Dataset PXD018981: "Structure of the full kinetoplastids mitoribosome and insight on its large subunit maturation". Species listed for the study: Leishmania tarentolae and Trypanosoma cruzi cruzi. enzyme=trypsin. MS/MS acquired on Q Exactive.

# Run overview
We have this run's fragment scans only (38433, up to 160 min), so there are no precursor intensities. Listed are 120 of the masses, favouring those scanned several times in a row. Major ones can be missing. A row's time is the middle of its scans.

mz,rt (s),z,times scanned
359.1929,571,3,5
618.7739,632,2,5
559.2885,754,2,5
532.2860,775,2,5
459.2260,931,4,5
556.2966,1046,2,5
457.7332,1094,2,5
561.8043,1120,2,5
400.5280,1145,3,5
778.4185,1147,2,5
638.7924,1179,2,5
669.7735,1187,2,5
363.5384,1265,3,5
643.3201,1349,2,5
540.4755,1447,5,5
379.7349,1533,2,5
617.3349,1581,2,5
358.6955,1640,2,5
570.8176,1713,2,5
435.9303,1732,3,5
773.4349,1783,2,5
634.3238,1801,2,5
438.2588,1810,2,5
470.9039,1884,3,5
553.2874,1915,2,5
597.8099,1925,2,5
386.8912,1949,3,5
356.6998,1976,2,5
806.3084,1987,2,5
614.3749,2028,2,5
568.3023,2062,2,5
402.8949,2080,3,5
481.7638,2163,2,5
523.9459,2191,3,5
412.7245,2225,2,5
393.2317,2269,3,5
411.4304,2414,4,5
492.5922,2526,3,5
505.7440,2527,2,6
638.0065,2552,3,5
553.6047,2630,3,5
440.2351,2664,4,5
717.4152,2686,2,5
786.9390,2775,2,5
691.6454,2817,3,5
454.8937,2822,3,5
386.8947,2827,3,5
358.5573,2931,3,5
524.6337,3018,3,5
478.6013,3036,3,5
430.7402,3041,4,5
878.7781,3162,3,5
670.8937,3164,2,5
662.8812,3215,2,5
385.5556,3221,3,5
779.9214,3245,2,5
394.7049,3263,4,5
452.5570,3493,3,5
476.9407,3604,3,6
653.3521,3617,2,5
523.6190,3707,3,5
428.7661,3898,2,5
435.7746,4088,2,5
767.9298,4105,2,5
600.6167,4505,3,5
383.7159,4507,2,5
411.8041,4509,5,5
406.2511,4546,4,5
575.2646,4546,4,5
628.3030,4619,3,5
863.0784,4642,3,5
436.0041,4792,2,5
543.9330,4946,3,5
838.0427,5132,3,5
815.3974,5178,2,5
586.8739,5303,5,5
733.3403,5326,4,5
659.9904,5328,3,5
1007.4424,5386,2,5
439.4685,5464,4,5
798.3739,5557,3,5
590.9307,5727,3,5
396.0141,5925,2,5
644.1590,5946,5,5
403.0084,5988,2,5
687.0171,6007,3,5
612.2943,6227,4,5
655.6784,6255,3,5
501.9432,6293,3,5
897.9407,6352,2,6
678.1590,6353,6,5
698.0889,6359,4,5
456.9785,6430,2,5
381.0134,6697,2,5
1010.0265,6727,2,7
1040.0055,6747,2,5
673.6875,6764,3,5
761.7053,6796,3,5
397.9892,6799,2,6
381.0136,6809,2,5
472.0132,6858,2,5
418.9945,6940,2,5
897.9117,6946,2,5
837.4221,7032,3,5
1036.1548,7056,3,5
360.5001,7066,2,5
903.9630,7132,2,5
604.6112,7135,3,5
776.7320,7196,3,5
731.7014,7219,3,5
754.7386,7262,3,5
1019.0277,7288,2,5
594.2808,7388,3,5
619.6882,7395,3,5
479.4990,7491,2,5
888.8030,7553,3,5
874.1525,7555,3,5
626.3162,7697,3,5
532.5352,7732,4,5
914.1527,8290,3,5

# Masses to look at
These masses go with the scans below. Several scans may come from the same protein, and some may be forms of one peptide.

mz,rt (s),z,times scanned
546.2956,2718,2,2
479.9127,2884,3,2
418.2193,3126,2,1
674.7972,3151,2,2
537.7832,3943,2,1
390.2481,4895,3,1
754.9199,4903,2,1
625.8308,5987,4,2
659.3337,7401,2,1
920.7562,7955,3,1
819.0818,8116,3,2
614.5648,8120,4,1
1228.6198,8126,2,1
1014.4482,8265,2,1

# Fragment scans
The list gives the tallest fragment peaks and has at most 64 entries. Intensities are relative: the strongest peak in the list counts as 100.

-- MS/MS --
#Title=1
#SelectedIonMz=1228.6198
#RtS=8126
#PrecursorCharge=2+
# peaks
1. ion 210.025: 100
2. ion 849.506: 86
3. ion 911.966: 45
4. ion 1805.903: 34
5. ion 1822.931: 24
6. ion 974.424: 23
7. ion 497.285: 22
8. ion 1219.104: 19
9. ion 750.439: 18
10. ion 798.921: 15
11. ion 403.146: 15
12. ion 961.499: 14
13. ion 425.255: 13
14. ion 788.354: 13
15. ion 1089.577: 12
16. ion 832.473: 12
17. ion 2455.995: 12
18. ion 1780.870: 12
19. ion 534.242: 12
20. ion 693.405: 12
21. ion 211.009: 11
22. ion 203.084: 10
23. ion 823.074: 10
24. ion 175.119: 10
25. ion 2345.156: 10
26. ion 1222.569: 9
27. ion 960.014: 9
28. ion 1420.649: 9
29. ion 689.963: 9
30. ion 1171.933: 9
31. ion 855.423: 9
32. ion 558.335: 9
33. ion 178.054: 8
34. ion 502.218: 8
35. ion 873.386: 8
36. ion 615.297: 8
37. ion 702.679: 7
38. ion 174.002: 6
Candidate: MALSMVPEWFEVADVPRPPQR isolated at M+1
Conf.: fairly high, 90%
Fragment assignments:
  175.119 y1
  497.285 y4
  750.439 y6
  849.506 y7
  798.921 y13++
  1822.931 y15
  911.966 y15++
  961.499 y16++
  203.084 b2
  534.242 b5
  1420.649 b12
  832.473 y7-NH3
  1805.903 y15-NH3
  615.297 b6-H2O
  1219.104 parent-H2O++

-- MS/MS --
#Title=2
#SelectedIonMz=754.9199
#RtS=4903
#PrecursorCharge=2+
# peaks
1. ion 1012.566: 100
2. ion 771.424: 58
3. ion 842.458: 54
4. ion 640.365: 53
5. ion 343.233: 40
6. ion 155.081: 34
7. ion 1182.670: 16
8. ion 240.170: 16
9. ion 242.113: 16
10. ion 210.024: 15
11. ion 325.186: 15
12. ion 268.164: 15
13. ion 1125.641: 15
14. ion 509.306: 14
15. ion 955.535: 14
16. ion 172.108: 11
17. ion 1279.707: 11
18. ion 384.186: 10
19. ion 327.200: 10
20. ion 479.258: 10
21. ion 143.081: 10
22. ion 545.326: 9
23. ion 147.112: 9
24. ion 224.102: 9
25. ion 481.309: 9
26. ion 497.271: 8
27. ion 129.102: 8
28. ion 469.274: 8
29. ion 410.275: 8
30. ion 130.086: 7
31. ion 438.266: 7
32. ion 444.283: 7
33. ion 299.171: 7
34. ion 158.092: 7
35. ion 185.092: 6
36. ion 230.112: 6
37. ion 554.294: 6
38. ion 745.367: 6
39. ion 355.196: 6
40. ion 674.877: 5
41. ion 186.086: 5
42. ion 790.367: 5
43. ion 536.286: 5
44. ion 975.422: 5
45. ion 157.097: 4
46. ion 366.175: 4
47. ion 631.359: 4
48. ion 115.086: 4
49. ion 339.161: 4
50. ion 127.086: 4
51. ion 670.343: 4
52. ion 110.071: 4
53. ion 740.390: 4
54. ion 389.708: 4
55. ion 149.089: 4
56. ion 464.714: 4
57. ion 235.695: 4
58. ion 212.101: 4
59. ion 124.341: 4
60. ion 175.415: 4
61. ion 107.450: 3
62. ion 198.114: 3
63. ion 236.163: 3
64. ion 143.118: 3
Candidate: AASPGIGIAPETTPVK
Conf.: high, 99%
Fragment assignments:
  147.112 y1
  343.233 y3
  444.283 y4
  545.326 y5
  771.424 y7
  842.458 y8
  955.535 y9
  1012.566 y10
  1125.641 y11
  1182.670 y12
  640.365 y13++
  143.081 b2
  230.112 b3
  384.186 b5
  497.271 b6
  554.294 b7
  129.102 y1-H2O
  130.086 y1-NH3
  469.274 y9-H2O++
  631.359 y13-H2O++
  674.877 y14-H2O++
  212.101 b3-H2O
  366.175 b5-H2O
  479.258 b6-H2O
  536.286 b7-H2O
  115.086 a2
  127.086 internal PG-CO
  155.081 internal PG
  157.097 internal SP-CO
  185.092 internal SP
  224.102 internal SPG-H2O
  242.113 internal SPG
  268.164 internal PGI
  325.186 internal PGIG
  355.196 internal SPGI
  509.306 internal PGIGIA

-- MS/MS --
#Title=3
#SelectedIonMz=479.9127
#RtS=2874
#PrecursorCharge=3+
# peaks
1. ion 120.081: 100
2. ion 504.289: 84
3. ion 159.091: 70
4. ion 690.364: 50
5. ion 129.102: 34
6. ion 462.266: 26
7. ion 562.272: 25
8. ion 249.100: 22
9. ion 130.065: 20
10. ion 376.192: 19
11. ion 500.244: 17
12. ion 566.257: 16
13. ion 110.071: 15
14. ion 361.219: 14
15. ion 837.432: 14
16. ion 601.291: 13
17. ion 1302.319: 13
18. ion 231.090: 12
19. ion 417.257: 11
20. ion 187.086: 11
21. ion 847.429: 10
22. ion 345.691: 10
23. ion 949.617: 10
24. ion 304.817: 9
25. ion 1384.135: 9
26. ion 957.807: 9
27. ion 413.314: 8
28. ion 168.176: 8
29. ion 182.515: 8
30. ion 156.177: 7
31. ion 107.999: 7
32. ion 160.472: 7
Candidate: KQQDTFWSNRK
Conf.: high, 99%
Fragment assignments:
  417.257 y3
  504.289 y4
  690.364 y5
  837.432 y6
  500.244 b4
  601.291 b5
  129.102 y1-H2O
  159.091 imm. W

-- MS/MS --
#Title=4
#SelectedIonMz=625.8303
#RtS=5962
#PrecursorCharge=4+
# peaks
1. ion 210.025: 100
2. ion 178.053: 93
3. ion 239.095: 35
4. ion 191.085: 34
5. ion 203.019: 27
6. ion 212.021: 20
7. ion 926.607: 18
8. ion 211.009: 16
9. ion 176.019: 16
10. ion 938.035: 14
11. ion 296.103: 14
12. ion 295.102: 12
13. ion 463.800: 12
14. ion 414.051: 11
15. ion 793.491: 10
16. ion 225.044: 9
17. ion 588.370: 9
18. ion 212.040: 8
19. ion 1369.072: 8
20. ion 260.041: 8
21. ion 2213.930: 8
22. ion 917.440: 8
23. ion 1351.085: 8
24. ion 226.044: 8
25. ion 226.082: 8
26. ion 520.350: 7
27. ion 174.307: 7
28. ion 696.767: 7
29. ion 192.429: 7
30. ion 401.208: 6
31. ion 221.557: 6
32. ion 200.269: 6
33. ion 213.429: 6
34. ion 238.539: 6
Candidate: SMYNQGTMTSTKELPIKTINIK isolated at M+2
Conf.: low, 50%
Runners-up: SMYN[Deamidated]QGTMTSTKELPIKTINIK isolated at M+1 (very low, 5%)
Fragment assignments, assuming the first:
  588.370 y5
  926.607 y8
  463.800 y8++
  520.350 y9++
  793.491 y14++
  938.035 y17++
  191.085 a2

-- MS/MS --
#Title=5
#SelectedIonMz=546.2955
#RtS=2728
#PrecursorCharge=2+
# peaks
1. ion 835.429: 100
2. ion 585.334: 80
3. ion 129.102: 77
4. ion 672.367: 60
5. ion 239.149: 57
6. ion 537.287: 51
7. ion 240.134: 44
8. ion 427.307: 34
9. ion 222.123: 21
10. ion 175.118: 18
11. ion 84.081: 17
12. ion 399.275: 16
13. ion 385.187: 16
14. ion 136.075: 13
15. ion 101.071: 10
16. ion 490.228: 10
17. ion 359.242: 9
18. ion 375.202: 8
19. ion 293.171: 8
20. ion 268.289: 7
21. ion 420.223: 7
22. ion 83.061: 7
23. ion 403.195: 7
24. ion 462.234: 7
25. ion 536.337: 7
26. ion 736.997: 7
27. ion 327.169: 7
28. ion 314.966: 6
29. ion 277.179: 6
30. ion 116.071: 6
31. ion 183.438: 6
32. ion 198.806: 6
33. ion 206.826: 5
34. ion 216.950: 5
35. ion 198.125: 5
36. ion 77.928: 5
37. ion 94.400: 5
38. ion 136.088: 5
Candidate: QKYSPEALR
Conf.: high, 99%
Fragment assignments:
  175.118 y1
  359.242 y3
  585.334 y5
  293.171 y5++
  672.367 y6
  835.429 y7
  420.223 b3
  239.149 b2-H2O
  240.134 b2-NH3
  403.195 b3-NH3
  490.228 b4-NH3
  101.071 a1
  537.287 parent-H2O++
  84.081 imm. K-NH3
  136.075 imm. Y

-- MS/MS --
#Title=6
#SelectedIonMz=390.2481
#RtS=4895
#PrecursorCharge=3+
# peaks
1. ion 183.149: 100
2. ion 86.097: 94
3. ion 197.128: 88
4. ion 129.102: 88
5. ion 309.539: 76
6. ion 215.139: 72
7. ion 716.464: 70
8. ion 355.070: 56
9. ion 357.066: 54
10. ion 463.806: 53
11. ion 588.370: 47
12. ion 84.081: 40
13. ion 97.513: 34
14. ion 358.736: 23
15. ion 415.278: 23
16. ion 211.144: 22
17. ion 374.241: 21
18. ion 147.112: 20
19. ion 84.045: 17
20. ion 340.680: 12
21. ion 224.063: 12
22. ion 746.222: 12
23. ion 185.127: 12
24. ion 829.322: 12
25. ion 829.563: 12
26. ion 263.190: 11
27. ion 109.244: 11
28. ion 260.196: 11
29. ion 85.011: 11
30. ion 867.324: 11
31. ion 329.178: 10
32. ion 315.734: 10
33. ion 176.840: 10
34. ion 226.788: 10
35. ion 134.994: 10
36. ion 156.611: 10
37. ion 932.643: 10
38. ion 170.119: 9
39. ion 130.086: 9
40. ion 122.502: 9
Candidate: ELPIKTINIK
Conf.: high, 99%
Fragment assignments:
  147.112 y1
  260.196 y2
  374.241 y3
  588.370 y5
  716.464 y6
  358.736 y6++
  415.278 y7++
  463.806 y8++
  309.539 y8+++
  129.102 y1-H2O
  130.086 y1-NH3
  215.139 a2
  329.178 internal TIN
  84.045 imm. E-H2O
  84.081 imm. K-NH3
  86.097 imm. L/I

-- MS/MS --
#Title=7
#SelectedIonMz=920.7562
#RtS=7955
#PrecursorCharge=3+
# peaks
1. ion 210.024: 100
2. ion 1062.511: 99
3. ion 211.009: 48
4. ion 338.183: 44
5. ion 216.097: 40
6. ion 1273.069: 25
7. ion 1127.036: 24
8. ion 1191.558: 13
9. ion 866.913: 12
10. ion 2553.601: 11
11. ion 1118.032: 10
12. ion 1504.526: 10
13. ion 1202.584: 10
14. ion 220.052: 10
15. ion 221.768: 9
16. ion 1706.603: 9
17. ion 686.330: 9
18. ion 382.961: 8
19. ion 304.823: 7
Candidate: TNYEEPFFFVDFEESKAARDYR
Conf.: fairly high, 90%
Fragment assignments:
  338.183 y2
  686.330 y11++
  866.913 y14++
  1062.511 y17++
  1127.036 y18++
  1191.558 y19++
  1273.069 y20++
  216.097 b2
  1118.032 y18-H2O++

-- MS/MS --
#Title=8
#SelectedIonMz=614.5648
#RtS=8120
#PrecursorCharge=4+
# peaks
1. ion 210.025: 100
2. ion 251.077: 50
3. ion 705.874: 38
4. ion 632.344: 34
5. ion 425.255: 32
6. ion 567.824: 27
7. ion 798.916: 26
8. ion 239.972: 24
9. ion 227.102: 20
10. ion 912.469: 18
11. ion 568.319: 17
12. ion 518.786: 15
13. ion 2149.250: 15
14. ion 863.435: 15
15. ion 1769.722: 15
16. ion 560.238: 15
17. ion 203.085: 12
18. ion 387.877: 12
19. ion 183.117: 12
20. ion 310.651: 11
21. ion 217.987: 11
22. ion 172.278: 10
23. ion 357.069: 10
Candidate: MALSMVPEWFEVADVPRPPQR
Conf.: fairly high, 90%
Fragment assignments:
  425.255 y7++
  567.824 y10++
  632.344 y11++
  705.874 y12++
  798.916 y13++
  863.435 y14++
  203.085 b2

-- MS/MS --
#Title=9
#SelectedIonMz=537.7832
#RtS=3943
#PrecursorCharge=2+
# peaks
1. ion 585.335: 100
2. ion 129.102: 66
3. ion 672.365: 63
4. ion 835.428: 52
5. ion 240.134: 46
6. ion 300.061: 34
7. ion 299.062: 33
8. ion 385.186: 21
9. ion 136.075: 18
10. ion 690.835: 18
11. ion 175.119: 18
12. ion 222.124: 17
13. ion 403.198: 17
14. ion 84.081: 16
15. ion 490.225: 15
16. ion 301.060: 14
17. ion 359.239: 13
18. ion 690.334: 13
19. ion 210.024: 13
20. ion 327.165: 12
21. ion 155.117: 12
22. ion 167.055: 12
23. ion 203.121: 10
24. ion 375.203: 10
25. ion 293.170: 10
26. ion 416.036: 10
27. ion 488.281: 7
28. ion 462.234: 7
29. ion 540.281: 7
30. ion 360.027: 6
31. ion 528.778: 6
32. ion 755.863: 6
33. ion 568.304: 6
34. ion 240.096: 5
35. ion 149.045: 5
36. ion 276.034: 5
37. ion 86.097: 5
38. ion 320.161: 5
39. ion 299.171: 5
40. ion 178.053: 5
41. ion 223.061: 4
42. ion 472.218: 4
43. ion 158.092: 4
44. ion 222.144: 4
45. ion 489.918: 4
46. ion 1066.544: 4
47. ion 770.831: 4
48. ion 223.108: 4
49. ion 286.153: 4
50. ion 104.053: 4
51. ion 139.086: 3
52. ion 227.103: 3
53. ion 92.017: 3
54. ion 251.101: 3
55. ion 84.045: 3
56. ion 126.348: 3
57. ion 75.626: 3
Relative to scan 5, the neutral mass is about 17.02 Da lighter. The peaks in common include scan 5's y1, y3, y5, y5++, y6 and y7. Shifted by that mass: scan 5's b3 to 403.198.
Candidate: [Gln->pyro-Glu]-QKYSPEALR
Conf.: high, 99%
Fragment assignments:
  175.119 y1
  359.239 y3
  488.281 y4
  585.335 y5
  293.170 y5++
  672.365 y6
  835.428 y7
  240.134 b2
  403.198 b3
  490.225 b4
  158.092 y1-NH3
  568.304 y5-NH3
  222.124 b2-H2O
  223.108 b2-NH3
  385.186 b3-H2O
  472.218 b4-H2O
  84.045 a1
  375.203 a3
  462.234 a4
  528.778 parent-H2O++
  227.103 internal PE
  251.101 internal YS
  84.081 imm. K-NH3
  86.097 imm. L/I
  136.075 imm. Y

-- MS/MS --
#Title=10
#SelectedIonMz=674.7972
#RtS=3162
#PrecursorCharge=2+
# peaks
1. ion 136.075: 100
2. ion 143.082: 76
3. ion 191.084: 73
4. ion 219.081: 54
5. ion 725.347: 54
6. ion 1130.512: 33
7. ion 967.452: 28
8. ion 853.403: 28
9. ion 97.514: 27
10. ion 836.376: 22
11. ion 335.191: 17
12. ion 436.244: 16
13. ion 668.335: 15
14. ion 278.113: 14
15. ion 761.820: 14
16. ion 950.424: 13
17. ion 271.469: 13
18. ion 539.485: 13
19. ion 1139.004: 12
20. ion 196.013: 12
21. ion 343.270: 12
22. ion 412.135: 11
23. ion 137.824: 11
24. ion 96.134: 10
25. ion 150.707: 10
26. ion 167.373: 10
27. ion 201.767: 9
Candidate: SMYNQGTMTSTK
Conf.: high, 99%
Fragment assignments:
  335.191 y3
  436.244 y4
  668.335 y6
  725.347 y7
  853.403 y8
  967.452 y9
  1130.512 y10
  219.081 b2
  836.376 y8-NH3
  950.424 y9-NH3
  191.084 a2
  278.113 internal YN
  136.075 imm. Y

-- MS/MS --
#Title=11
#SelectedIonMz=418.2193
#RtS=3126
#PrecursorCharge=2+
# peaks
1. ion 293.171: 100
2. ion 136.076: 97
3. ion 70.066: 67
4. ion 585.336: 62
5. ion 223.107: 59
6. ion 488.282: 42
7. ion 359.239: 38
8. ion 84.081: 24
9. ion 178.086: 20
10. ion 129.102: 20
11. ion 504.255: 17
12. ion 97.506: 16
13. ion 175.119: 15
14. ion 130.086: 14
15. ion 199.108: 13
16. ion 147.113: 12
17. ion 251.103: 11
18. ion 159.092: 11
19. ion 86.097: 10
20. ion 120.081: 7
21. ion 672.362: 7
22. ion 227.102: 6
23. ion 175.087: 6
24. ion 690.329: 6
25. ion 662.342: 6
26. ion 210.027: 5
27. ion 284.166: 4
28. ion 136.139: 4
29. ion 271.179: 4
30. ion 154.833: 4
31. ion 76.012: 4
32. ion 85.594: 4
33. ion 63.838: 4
Against scan 5, the neutral mass is about 256.15 Da lighter. The peaks in common include that scan's y1, y3, y5, y5++ and y6.
Candidate: YSPEALR
Conf.: high, 98%
Fragment assignments:
  175.119 y1
  359.239 y3
  488.282 y4
  585.336 y5
  293.171 y5++
  672.362 y6
  251.103 b2
  271.179 y2-NH3
  284.166 y5-H2O++
  223.107 a2
  199.108 internal PE-CO
  227.102 internal PE
  70.066 imm. P
  86.097 imm. L/I
  136.076 imm. Y

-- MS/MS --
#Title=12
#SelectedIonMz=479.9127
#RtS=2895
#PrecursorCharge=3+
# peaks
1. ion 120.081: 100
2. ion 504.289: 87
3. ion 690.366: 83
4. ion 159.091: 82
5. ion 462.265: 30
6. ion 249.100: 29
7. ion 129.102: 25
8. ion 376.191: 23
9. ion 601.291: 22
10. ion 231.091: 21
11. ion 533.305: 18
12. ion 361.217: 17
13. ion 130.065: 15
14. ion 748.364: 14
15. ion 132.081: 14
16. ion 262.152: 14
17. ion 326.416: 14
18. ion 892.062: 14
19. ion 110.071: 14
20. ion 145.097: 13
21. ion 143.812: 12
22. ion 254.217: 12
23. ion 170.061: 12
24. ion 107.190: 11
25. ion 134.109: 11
Same precursor as scan 3 and at about the same time. Shared peaks include that scan's b5, y4 and y5.
Candidate: KQQDTFWSNRK
Conf.: fairly high, 90%
Fragment assignments:
  504.289 y4
  690.366 y5
  601.291 b5
  748.364 b6
  129.102 y1-H2O
  120.081 b2-H2O++
  159.091 imm. W

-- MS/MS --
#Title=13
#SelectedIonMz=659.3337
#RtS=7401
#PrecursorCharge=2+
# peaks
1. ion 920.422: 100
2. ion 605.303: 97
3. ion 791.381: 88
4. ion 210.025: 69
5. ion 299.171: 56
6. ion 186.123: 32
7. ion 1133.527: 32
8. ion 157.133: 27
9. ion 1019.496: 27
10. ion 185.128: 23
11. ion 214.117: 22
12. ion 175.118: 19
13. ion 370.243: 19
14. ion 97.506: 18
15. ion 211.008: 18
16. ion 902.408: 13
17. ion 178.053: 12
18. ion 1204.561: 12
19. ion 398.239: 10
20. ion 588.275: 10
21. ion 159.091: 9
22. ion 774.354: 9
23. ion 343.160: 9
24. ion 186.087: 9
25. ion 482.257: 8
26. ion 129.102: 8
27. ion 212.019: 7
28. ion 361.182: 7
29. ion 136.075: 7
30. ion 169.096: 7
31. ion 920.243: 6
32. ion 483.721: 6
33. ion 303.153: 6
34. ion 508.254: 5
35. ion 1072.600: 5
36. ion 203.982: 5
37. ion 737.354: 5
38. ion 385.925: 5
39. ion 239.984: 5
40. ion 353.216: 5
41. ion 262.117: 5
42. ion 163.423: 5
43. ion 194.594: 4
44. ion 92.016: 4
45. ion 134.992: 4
Candidate: LANVEWPFGER
Conf.: high, 99%
Fragment assignments:
  175.118 y1
  361.182 y3
  508.254 y4
  605.303 y5
  303.153 y5++
  791.381 y6
  920.422 y7
  1019.496 y8
  1133.527 y9
  1204.561 y10
  185.128 b2
  299.171 b3
  398.239 b4
  588.275 y5-NH3
  774.354 y6-NH3
  902.408 y7-H2O
  157.133 a2
  370.243 a4
  186.087 internal AN
  186.123 internal NV-CO
  214.117 internal NV
  343.160 internal NVE
  159.091 imm. W

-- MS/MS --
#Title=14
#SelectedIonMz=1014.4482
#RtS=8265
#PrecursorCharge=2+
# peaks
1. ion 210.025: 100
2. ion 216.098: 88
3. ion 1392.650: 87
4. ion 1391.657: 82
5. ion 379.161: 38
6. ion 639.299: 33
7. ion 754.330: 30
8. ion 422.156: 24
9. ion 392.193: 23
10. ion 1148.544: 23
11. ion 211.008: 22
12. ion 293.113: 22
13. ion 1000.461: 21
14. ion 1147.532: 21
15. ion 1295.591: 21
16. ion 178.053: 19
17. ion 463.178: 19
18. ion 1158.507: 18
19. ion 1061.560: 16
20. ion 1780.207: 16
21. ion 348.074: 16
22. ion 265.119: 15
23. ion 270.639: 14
Candidate: TNYEEPFFFVDFEESK
Conf.: fairly high, 90%
Fragment assignments:
  639.299 y5
  754.330 y6
  1000.461 y8
  1147.532 y9
  1391.657 y11
  216.098 b2
  379.161 b3
  265.119 internal YE-CO
  293.113 internal YE
  422.156 internal YEE
  1148.544 y9 M+1
  1392.650 y11 M+1

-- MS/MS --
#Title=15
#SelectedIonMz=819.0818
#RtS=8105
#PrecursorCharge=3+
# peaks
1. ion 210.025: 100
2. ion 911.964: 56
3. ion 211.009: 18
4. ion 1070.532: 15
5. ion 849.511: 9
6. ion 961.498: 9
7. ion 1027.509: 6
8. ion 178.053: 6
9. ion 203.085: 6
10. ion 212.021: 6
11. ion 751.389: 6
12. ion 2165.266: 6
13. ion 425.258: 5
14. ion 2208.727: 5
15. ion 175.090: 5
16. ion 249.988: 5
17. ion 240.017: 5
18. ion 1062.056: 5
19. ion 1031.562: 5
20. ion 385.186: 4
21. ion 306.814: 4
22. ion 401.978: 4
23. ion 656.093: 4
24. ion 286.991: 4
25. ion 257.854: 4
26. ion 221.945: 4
Candidate: MALSMVPEWFEVADVPRPPQR
Conf.: fairly high, 90%
Fragment assignments:
  849.511 y7
  425.258 y7++
  911.964 y15++
  961.498 y16++
  1070.532 y18++
  203.085 b2
  385.186 b4-H2O
  175.090 a2

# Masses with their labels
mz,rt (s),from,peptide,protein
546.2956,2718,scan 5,QKYSPEALR,Uncharacterized protein (A0A2V2XEP6)
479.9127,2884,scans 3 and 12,KQQDTFWSNRK,Uncharacterized protein (A0A2V2XEP6)
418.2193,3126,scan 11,YSPEALR,Uncharacterized protein (A0A2V2XEP6)
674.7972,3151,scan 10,SMYNQGTMTSTK,Uncharacterized protein (A0A2V2XEP6)
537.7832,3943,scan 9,[Gln->pyro-Glu]-QKYSPEALR,Uncharacterized protein (A0A2V2XEP6)
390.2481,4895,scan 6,ELPIKTINIK,Uncharacterized protein (A0A2V2XEP6)
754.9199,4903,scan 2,AASPGIGIAPETTPVK,Uncharacterized protein (A0A2V2XEP6)
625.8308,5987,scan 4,SMYNQGTMTSTKELPIKTINIK isolated at M+2 (uncertain),"Uncharacterized protein (A0A2V2XEP6), if the peptide is right"
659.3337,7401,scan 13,LANVEWPFGER,Uncharacterized protein (A0A2V2XEP6)
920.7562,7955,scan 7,TNYEEPFFFVDFEESKAARDYR,Uncharacterized protein (A0A2V2XEP6)
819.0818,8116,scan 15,MALSMVPEWFEVADVPRPPQR,Uncharacterized protein (A0A2V2XEP6)
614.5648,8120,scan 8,MALSMVPEWFEVADVPRPPQR,Uncharacterized protein (A0A2V2XEP6)
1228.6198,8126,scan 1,MALSMVPEWFEVADVPRPPQR isolated at M+1,Uncharacterized protein (A0A2V2XEP6)
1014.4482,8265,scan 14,TNYEEPFFFVDFEESK,Uncharacterized protein (A0A2V2XEP6)

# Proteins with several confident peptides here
- Scans 1, 2, 3, 5, 6, 7, 8, 9, 10, 11, 12, 13, 14 and 15: 10 peptides of Uncharacterized protein (C3747_10g569, A0A2V2XEP6, Trypanosoma cruzi). These scans cover residues 9-24, 73-102, 130-140, 145-166, 197-207 and 215-236 of its 241 residues. Scan 4 may belong here too.